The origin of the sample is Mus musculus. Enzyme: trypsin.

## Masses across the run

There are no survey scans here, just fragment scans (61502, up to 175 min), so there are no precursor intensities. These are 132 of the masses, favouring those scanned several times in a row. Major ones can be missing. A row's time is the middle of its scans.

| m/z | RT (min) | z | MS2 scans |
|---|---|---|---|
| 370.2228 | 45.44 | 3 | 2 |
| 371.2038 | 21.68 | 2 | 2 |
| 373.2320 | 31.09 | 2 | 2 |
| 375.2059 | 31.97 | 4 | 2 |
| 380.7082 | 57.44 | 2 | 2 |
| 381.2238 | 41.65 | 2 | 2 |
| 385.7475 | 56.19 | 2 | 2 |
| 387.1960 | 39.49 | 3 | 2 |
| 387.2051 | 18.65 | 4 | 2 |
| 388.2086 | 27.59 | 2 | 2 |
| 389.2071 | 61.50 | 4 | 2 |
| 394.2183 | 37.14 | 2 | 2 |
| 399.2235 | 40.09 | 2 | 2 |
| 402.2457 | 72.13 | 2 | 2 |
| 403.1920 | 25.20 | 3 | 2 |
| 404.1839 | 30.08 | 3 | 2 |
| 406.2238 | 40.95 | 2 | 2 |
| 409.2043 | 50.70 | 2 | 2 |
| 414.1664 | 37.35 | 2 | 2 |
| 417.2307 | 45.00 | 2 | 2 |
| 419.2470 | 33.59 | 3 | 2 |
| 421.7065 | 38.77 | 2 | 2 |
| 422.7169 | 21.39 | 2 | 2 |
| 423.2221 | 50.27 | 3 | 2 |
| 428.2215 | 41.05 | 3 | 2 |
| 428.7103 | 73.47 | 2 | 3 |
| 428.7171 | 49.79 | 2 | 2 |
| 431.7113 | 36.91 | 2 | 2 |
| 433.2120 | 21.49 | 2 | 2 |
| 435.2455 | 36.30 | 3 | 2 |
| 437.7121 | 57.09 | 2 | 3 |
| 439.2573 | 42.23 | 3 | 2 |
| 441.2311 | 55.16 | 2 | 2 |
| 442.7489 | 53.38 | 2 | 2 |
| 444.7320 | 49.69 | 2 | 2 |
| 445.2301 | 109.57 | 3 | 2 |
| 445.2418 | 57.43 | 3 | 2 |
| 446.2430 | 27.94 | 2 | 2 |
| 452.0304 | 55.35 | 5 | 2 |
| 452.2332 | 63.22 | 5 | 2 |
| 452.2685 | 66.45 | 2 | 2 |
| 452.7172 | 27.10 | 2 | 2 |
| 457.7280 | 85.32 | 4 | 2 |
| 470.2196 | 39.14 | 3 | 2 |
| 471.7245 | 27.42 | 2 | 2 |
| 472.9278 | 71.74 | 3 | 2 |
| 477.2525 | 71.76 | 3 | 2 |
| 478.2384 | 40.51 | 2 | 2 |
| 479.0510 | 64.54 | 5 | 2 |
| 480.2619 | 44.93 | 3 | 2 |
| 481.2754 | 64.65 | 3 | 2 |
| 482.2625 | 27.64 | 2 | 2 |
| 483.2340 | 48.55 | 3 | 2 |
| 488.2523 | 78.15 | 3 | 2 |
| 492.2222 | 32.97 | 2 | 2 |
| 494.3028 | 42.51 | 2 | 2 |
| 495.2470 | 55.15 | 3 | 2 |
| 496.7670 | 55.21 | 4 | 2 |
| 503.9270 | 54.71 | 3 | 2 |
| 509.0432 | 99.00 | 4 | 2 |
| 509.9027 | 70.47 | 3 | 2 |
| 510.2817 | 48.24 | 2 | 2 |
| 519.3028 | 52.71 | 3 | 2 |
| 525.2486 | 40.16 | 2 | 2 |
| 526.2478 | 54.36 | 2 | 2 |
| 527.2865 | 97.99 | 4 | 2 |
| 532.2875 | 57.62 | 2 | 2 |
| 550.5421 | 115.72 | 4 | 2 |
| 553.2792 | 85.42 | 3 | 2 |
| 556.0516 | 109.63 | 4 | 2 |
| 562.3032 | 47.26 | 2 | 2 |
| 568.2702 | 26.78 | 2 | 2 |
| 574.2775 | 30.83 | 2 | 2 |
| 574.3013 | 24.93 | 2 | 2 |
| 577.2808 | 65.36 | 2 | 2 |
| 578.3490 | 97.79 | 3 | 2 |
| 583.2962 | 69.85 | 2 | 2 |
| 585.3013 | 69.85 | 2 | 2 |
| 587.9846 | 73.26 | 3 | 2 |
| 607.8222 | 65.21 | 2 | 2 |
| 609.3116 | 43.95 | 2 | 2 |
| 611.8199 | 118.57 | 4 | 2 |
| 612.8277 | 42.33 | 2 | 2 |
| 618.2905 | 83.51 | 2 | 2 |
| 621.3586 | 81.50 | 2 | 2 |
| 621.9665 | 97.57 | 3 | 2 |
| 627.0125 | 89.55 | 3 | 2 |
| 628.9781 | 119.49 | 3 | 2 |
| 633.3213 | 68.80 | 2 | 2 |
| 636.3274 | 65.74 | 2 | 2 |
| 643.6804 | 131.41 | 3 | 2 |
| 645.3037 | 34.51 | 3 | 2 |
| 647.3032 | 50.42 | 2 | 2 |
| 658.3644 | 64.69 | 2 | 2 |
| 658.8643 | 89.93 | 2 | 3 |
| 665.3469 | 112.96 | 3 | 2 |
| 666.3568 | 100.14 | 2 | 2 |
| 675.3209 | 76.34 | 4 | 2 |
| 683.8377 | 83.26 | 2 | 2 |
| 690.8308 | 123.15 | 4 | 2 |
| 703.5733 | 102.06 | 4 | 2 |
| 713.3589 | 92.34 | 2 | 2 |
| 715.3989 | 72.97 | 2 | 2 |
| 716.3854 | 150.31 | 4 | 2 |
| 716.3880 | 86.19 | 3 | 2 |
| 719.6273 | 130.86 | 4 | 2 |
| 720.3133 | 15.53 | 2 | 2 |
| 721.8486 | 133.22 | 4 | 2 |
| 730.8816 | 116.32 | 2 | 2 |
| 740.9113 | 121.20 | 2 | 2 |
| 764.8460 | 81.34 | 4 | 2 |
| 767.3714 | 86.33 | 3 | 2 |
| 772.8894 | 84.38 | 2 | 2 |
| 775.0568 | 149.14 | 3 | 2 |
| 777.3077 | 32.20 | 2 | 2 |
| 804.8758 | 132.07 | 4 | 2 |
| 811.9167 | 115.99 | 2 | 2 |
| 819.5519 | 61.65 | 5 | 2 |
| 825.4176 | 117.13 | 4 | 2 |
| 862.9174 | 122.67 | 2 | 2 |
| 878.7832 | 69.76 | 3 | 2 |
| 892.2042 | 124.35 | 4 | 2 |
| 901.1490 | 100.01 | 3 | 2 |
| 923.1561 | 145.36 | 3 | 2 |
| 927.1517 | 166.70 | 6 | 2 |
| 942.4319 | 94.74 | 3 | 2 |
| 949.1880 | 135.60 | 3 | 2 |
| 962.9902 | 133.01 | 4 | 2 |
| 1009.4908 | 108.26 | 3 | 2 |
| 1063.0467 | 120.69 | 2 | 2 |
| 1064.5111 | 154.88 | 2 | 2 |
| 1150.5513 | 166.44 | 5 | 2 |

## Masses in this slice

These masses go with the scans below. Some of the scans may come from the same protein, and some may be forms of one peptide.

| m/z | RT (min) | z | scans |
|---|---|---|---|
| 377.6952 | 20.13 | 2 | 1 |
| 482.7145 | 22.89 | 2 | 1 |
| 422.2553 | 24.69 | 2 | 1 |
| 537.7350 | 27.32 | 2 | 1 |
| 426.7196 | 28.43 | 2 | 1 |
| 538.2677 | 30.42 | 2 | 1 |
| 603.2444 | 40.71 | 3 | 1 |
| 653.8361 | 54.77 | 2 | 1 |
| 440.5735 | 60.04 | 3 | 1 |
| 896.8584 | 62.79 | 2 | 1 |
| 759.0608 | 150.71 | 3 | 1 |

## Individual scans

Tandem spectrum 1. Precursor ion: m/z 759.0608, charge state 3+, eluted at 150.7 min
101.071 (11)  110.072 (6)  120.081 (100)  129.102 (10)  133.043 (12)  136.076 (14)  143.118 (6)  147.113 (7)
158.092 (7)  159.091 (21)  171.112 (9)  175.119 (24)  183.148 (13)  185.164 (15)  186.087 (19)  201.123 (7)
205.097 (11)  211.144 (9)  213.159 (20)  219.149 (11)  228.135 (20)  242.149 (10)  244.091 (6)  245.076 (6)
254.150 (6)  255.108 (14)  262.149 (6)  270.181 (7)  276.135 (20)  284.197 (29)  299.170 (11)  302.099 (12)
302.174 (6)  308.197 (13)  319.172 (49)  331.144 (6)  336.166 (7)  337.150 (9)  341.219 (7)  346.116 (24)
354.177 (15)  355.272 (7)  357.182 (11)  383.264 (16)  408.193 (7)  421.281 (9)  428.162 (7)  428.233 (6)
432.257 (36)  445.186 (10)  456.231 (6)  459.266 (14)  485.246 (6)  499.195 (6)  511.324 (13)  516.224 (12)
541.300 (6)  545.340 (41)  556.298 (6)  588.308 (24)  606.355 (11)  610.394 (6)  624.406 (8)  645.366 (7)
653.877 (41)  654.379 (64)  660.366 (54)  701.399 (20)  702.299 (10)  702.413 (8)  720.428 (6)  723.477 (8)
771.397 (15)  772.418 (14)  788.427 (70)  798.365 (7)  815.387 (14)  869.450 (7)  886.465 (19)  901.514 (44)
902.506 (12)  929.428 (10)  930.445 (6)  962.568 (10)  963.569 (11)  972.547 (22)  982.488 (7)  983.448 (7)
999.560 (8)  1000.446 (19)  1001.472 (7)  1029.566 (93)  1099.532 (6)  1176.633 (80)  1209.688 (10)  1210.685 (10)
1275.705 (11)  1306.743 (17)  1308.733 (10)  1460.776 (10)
Match: ANC(+57.02)VAWLGGAVFGALQDILGSR (0.99)
Protein: Actin-related protein 10 (Actr10, Q9QZB7)
Matched peaks:
imm. Q	101.071
imm. F	120.081
imm. C(cam)	133.043
internal VA-CO	143.118
a2	158.092
imm. W	159.091
internal VA	171.112
y1	175.119
b2	186.087
internal FG	205.097
internal LGG	228.135
internal LQ	242.149
internal QD	244.091
y2	262.149
internal FGA	276.135
internal LGGA	299.170
y3	319.172
internal C(+57.02)VA	331.144
b3	346.116
b4-NH3	428.162
y4	432.257
b4	445.186
b5-NH3	499.195
b5	516.224
y5	545.340
y6	660.366
b6	702.299
y7-NH3	771.397
y7	788.427
b7-NH3	798.365
b7	815.387
y8	901.514
b9	929.428
y9	972.547
b10-NH3	983.448
y10	1029.566
b11	1099.532
y11	1176.633
y12	1275.705
y15	1460.776
Likely interfering peptide: IVAVIGAVVDVQFDEGLPPILNALEVQGR, charge 4, m/z 758.68; its peaks: b2 213.159, b3 284.197, b4 383.264, y4 459.266, y5 588.308, b7 624.406, y6 701.399, b8 723.477, y9 999.560, y11 1209.688, y12 1306.743

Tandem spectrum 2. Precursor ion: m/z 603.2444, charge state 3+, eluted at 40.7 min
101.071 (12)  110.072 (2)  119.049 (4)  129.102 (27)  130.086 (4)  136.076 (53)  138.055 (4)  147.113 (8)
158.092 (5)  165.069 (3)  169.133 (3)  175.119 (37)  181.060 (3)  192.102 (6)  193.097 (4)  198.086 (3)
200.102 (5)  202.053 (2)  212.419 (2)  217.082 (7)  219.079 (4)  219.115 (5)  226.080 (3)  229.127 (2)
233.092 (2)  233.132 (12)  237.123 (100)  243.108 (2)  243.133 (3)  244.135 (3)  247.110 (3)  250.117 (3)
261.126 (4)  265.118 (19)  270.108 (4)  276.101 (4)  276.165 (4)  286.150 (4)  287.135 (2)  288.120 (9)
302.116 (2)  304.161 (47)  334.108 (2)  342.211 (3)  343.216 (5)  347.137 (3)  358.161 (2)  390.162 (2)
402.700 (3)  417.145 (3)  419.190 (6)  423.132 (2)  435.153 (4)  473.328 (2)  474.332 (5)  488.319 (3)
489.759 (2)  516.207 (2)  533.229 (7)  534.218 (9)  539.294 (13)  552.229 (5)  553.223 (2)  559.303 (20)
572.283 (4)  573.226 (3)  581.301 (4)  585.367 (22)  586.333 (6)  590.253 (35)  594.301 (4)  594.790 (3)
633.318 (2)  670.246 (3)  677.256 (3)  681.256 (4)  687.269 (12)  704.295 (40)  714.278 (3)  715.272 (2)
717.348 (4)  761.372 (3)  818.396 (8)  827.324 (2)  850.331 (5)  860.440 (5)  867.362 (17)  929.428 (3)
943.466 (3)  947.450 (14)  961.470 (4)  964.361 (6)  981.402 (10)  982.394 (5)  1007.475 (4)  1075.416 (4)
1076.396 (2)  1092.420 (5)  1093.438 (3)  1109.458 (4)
Match: TYTDAM(+15.99)QNYNGNDER (0.99)
Protein: Tetraspanin-7 (Tspan7, Q62283)
Matched peaks:
imm. Q	101.071
imm. Y	136.076
y1-NH3	158.092
y1	175.119
internal TD	217.082
internal AM(+15.99)	219.079
a2	237.123
internal QN	243.108
b2-H2O	247.110
b2	265.118
internal TDA-H2O	270.108
internal M(+15.99)Q	276.101
y2-H2O	286.150
y2-NH3	287.135
internal TDA	288.120
y2	304.161
internal DAM(+15.99)	334.108
internal AM(+15.99)Q	347.137
y3	419.190
internal TDAM(+15.99)	435.153
y4-NH3	516.207
y4	533.229
b5-H2O	534.218
b5	552.229
y5-NH3	573.226
y5	590.253
b6-H2O	681.256
y6-NH3	687.269
y6	704.295
b7	827.324
y7-NH3	850.331
y7	867.362
y8	981.402
y9	1109.458

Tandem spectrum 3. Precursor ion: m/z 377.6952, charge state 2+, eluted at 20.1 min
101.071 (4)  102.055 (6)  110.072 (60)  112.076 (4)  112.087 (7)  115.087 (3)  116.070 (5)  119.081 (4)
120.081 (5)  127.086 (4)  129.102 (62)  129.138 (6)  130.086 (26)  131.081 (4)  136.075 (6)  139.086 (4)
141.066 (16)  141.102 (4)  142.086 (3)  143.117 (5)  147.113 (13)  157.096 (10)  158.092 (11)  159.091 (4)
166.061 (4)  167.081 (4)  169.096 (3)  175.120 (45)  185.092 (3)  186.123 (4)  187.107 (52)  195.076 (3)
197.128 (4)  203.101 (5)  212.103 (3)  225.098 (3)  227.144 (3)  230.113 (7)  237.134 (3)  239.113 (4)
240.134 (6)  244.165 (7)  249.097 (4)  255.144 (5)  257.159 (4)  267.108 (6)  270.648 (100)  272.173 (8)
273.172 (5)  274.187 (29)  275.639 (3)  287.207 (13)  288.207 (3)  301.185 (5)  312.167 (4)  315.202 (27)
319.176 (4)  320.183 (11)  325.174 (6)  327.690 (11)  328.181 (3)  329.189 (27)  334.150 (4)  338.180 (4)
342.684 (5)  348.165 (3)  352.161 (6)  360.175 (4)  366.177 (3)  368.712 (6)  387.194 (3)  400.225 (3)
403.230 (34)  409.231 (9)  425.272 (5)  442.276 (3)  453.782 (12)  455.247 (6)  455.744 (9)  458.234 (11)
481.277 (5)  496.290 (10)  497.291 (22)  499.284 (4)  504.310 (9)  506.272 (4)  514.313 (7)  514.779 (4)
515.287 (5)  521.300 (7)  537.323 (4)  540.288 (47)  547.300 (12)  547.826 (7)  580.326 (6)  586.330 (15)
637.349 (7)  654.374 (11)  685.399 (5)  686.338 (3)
Match: unidentified

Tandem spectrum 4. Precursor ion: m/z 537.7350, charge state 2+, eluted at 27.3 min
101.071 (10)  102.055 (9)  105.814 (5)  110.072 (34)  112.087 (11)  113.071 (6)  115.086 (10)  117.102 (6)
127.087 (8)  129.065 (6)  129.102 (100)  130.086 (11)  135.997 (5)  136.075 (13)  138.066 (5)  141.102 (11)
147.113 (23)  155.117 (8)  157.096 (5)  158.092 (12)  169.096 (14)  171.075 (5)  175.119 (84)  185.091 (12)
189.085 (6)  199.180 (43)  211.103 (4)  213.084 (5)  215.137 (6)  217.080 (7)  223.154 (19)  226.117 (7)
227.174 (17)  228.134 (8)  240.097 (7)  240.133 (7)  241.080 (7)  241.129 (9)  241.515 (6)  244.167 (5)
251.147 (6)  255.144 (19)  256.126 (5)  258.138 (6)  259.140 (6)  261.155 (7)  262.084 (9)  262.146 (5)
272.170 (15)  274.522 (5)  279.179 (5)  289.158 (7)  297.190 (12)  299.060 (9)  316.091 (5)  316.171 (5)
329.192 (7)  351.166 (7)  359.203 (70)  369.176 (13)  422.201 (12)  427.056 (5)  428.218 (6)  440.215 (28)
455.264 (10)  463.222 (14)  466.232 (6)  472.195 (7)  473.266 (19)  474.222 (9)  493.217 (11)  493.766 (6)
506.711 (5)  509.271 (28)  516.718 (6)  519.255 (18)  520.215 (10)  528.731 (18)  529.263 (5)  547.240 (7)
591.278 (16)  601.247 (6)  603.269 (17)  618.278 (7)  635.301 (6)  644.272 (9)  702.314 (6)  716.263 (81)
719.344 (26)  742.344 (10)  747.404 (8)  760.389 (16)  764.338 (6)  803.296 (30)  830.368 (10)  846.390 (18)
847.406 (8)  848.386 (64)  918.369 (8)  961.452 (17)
Match: C(+39.99)ATREDSPR (0.90)
Protein: Four and a half LIM domains protein 1 (Fhl1, P97447)
Matched peaks:
imm. E	102.055
imm. R-NH3	112.087
y1-NH3	158.092
y1	175.119
y2-NH3	255.144
y2	272.170
b3	316.091
internal ATR	329.192
y3	359.203
y7-NH3^2	422.201
y8^2	466.232
b4	472.195
precursor-H2O^2	528.731
y5	603.269
b6	716.263
y6-NH3	742.344
b7	803.296

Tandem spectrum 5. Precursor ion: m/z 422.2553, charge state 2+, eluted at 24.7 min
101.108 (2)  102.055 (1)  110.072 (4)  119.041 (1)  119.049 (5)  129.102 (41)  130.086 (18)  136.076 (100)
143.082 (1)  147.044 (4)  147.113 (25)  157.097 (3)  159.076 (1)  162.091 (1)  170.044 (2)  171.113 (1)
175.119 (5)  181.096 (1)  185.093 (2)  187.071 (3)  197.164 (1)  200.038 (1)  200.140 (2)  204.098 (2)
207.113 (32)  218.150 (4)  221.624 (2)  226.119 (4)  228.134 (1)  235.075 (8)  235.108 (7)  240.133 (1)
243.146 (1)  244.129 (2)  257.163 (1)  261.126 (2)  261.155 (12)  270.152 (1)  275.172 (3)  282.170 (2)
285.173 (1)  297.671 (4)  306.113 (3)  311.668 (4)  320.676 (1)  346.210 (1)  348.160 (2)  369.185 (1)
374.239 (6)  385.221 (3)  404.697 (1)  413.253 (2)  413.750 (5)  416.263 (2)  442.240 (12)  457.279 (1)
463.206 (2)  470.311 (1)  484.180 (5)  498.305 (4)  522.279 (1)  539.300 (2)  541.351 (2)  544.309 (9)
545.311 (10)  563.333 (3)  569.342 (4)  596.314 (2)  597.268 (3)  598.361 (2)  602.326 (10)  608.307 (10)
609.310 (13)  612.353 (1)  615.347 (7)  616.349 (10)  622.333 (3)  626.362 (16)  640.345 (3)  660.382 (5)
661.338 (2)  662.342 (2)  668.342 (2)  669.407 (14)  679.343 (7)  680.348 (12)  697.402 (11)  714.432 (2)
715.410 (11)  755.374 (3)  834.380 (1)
Match: RVELAGAK (0.70)
Protein: Septin-9 (Septin9, Q80UG5), if the peptide is right
Matched peaks:
imm. K	101.108
imm. E	102.055
y1-H2O	129.102
y1-NH3	130.086
y1	147.113
y2-H2O	200.140
y2	218.150
y3-H2O	257.163
y3	275.172
b5^2	285.173
y4	346.210
b3	385.221
precursor-H2O^2	413.253
a4	470.311
b4	498.305
a5	541.351
b5	569.342
b6	626.362
a7	669.407
b7	697.402

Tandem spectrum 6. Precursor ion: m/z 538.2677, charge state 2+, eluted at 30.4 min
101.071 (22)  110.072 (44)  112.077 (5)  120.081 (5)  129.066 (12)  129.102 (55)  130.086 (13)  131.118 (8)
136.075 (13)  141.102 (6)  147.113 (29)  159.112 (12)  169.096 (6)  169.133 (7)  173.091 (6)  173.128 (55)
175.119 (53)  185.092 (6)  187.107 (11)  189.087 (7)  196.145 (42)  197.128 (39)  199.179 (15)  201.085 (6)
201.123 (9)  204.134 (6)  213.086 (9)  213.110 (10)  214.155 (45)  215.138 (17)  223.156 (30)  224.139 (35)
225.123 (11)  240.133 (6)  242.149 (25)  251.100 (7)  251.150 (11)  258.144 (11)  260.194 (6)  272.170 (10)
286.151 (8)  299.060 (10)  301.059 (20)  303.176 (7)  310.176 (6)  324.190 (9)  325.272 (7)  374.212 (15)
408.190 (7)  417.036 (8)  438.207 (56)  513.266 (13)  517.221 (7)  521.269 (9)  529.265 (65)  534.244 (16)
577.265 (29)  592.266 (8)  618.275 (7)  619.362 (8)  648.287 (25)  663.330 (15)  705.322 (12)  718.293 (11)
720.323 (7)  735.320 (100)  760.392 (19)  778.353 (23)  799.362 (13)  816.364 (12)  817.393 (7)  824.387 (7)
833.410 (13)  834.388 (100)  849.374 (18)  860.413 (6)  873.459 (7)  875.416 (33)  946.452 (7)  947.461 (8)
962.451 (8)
Match: QLVSNC(+57.02)AQR (0.99)
Protein: G protein-coupled receptor kinase 6 (Grk6, O70293)
Matched peaks:
a1	101.071
y1	175.119
a2	214.155
b2-H2O	224.139
b2-NH3	225.123
b2	242.149
y2-NH3	286.151
y2	303.176
b3-NH3	324.190
y3	374.212
y4-NH3	517.221
precursor-H2O^2	529.265
y4	534.244
y5	648.287
y6-NH3	718.293
y6	735.320
y7	834.388
y8	947.461

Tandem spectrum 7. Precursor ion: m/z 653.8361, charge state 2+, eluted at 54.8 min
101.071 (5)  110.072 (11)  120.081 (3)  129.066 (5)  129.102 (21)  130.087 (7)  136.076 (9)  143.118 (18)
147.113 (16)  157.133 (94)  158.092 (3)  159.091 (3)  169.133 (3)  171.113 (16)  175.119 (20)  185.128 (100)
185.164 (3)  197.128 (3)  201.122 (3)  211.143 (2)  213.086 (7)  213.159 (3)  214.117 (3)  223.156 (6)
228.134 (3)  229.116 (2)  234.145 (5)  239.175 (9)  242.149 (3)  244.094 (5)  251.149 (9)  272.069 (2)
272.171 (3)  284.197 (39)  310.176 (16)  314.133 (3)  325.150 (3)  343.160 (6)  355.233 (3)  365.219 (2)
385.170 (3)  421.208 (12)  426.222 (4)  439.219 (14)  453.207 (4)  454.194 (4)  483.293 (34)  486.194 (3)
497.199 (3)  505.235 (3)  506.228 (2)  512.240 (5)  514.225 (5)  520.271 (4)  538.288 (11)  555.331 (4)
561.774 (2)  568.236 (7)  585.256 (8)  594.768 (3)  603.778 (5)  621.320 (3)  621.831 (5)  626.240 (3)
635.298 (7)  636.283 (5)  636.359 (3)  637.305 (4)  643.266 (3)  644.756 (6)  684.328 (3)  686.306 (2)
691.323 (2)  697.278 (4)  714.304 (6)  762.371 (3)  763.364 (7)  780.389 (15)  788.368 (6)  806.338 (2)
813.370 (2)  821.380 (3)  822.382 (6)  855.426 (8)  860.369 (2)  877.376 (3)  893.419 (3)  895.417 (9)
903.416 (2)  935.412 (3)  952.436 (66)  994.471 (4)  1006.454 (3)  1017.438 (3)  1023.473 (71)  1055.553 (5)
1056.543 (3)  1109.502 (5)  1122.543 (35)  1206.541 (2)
Match: AIVAGDQNVEYK (0.99)
Protein: Four and a half LIM domains protein 1 (Fhl1, P97447)
Matched peaks:
imm. Q	101.071
internal AG	129.066
y1-H2O	129.102
y1-NH3	130.087
imm. Y	136.076
internal VA-CO	143.118
y1	147.113
a2	157.133
internal VA	171.113
b2	185.128
internal IV-CO	185.164
internal VE-CO	201.122
internal IV	213.159
internal NV	214.117
internal VAG	228.134
internal VE	229.116
internal DQ	244.094
b3	284.197
y2	310.176
internal NVE-H2O	325.150
internal NVE	343.160
b4	355.233
y3-H2O	421.208
y3	439.219
internal NVEY	506.228
y9^2	512.240
y4-H2O	520.271
y4	538.288
y10^2	561.774
y5-NH3	635.298
y6-H2O	762.371
y6-NH3	763.364
y6	780.389
y7	895.417
y8-NH3	935.412
y8	952.436
y9-NH3	1006.454
y9	1023.473
y10	1122.543

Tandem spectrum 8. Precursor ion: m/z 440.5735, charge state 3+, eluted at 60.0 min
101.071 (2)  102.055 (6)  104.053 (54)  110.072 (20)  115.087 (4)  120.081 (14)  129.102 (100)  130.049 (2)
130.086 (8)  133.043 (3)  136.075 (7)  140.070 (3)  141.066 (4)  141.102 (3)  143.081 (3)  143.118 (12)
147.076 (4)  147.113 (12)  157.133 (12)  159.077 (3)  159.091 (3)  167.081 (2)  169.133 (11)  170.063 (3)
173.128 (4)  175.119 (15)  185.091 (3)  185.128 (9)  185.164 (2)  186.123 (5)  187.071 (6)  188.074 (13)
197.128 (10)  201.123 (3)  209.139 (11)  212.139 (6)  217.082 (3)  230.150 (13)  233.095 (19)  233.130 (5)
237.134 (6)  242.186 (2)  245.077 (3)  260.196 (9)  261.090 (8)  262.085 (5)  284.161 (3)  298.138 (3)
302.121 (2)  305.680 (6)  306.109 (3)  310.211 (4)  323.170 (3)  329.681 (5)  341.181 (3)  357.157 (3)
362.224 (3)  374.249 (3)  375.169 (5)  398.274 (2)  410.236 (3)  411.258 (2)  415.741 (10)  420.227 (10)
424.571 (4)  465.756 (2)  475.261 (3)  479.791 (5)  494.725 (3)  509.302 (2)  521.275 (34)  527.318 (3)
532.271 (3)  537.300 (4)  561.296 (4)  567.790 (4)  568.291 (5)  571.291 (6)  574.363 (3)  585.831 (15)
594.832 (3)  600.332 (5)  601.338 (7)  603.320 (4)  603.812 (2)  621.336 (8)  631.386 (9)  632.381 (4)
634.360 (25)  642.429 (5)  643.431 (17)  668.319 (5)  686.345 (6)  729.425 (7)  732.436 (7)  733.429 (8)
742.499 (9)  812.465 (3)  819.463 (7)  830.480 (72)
Match: METKPVITC(+57.02)LK (0.99)
Protein: Tetraspanin-7 (Tspan7, Q62283)
Matched peaks:
imm. E	102.055
imm. M	104.053
y1-H2O	129.102
y1-NH3	130.086
imm. C(cam)	133.043
y1	147.113
a2	233.095
y2-H2O	242.186
y2	260.196
b2	261.090
internal PVI	310.211
internal ITC(+57.02)-H2O	357.157
internal ITC(+57.02)	375.169
internal PVIT	411.258
y7^2	415.741
y3	420.227
y8^2	479.791
y4	521.275
internal PVITC(+57.02)	571.291
y10-H2O^2	585.831
y10^2	594.832
y5	634.360
y6	733.429
y7-H2O	812.465
y7	830.480

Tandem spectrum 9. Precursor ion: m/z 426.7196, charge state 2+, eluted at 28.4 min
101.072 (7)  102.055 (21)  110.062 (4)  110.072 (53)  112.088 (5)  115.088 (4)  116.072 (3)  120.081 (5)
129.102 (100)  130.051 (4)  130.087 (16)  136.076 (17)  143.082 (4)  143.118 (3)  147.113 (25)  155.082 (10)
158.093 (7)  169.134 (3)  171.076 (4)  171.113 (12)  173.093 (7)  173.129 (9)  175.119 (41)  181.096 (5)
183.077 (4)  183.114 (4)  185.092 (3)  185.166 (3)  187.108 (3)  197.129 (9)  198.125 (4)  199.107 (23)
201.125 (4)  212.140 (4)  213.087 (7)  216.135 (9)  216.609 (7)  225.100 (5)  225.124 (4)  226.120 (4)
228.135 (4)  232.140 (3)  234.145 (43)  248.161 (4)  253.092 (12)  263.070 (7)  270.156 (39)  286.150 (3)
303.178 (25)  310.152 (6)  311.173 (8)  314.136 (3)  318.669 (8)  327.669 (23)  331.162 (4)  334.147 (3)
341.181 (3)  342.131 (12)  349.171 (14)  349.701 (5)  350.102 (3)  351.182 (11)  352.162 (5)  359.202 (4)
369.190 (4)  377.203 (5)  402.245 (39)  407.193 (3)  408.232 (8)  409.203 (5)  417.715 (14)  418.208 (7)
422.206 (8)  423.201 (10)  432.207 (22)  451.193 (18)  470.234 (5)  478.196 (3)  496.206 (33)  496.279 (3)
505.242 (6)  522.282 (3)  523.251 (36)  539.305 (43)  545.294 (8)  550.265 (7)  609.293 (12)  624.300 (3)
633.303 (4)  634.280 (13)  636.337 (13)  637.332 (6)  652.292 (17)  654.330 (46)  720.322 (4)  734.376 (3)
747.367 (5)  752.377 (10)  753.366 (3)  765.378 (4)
Match: (+27.99)-AVDHVQR (0.85)
Protein: Tetraspanin-7 (Tspan7, Q62283)
Matched peaks:
imm. Q	101.072
imm. H	110.072
imm. R-NH3	112.088
y1-NH3	158.093
a2	171.113
y1	175.119
b2-H2O	181.096
b2	199.107
y4^2	270.156
y2-NH3	286.150
y2	303.178
b3	314.136
y5^2	327.669
internal VDH	352.162
y6^2	377.203
y3	402.245
precursor-H2O^2	417.715
precursor-NH3^2	418.208
a4	423.201
b4	451.193
y4-NH3	522.282
y4	539.305
b5	550.265
y5	654.330

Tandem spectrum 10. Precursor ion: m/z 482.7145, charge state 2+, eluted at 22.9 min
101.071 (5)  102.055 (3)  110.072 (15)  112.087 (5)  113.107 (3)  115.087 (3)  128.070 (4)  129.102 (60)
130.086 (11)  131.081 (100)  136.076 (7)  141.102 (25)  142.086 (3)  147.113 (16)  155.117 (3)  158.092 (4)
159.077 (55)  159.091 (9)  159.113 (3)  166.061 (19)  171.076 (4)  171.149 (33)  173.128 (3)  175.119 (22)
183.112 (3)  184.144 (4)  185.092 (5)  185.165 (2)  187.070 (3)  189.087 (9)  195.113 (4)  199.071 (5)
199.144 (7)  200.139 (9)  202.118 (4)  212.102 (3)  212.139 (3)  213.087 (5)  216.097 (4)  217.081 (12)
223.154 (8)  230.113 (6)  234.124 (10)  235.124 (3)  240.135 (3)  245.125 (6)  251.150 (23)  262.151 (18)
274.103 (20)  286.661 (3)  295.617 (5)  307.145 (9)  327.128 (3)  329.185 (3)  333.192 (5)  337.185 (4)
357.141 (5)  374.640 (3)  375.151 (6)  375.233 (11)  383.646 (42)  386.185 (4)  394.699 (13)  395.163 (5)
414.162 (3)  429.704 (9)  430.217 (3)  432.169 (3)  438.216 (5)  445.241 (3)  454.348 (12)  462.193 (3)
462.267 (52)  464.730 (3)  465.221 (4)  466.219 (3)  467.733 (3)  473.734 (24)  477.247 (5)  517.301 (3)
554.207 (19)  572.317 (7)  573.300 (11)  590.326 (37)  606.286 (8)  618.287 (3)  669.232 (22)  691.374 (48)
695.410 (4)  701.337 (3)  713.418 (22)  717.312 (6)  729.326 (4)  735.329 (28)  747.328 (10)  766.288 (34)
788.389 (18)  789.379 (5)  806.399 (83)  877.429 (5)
Match: VVPDSC(+57.02)C(+57.02)K (0.98)
Protein: CD151 antigen (Cd151, O35566)
Matched peaks:
y1-H2O	129.102
y1-NH3	130.086
y1	147.113
a2	171.149
b2	199.144
y2	307.145
y6-H2O^2	374.640
y6^2	383.646
y4	554.207
y5	669.232
y6	766.288
Likely interfering peptide: SADTQSISR, charge 2, m/z 482.74; its peaks: b2 159.077, y1 175.119, y2 262.151, b3 274.103, b4 375.151, y3 375.233, y4 462.267, y5 590.326, y6 691.374, y7 806.399

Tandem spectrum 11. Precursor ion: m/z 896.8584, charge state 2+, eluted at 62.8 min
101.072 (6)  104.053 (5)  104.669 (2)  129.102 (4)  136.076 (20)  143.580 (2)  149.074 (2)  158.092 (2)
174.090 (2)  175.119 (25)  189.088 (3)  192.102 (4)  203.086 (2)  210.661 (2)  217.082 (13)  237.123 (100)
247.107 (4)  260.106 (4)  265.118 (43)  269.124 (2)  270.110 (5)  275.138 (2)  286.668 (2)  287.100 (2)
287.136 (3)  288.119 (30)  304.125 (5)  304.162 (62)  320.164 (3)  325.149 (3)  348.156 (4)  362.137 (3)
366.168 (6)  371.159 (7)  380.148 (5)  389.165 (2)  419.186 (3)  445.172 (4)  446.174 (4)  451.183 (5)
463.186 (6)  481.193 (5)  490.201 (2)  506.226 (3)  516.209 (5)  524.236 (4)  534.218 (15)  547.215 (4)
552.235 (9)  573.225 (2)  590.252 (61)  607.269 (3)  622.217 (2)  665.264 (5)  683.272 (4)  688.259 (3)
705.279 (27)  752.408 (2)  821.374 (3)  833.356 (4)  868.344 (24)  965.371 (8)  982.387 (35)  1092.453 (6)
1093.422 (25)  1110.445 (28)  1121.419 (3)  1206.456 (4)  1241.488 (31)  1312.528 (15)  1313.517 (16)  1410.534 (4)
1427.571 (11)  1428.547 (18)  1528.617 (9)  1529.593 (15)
Against scan 2, this peptide measures about 15.01 Da lighter. The peaks in common include that scan's b2, b5, y1, y2, y3 and y5.
Match: TYTDAMQNYN(+0.98)GNDER (0.99)
Protein: Tetraspanin-7 (Tspan7, Q62283)
Matched peaks:
imm. Q	101.072
imm. M	104.053
imm. Y	136.076
y1-NH3	158.092
y1	175.119
internal TD-CO	189.088
internal AM	203.086
internal TD	217.082
a2	237.123
b2-H2O	247.107
internal MQ	260.106
b2	265.118
internal TDA-H2O	270.110
internal N(+0.98)GN	287.100
y2-NH3	287.136
internal TDA	288.119
y2	304.162
b3-H2O	348.156
internal YTD-H2O	362.137
b3	366.168
internal YTD	380.148
y3	419.186
internal DAMQ	446.174
internal YTDA	451.183
b4-H2O	463.186
b4	481.193
y4-NH3	516.209
a5	524.236
b5-H2O	534.218
y9-NH3^2	547.215
b5	552.235
y5-NH3	573.225
y5	590.252
b6-H2O	665.264
b6	683.272
y6-NH3	688.259
y6	705.279
y7	868.344
y8-NH3	965.371
y8	982.387
y9-H2O	1092.453
y9-NH3	1093.422
y9	1110.445
y10	1241.488
y11	1312.528
y12-NH3	1410.534
y12	1427.571
y13	1528.617

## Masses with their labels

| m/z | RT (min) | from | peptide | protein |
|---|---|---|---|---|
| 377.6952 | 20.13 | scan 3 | unknown | - |
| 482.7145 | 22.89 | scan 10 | VVPDSC(+57.02)C(+57.02)K | Cd151 |
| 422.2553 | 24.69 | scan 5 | RVELAGAK (uncertain) | Septin9, if the peptide is right |
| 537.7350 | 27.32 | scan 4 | C(+39.99)ATREDSPR | Fhl1 |
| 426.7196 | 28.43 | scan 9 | (+27.99)-AVDHVQR | Tspan7 |
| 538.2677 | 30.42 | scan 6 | QLVSNC(+57.02)AQR | Grk6 |
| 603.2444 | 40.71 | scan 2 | TYTDAM(+15.99)QNYNGNDER | Tspan7 |
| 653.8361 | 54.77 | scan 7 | AIVAGDQNVEYK | Fhl1 |
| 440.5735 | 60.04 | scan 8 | METKPVITC(+57.02)LK | Tspan7 |
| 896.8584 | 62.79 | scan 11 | TYTDAMQNYN(+0.98)GNDER | Tspan7 |
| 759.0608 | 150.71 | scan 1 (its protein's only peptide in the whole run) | ANC(+57.02)VAWLGGAVFGALQDILGSR | Actr10 (rests on one peptide) |

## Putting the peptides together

- Scans 2, 8, 9 and 11: 3 peptides of Tetraspanin-7 (Tspan7, Q62283). These scans cover residues 6-16, 123-137 and 140-146 of its 249 residues.
- Scans 4 and 7: 2 peptides of Four and a half LIM domains protein 1 (Fhl1, P97447). These scans cover residues 92-100 and 107-118 of its 280 residues.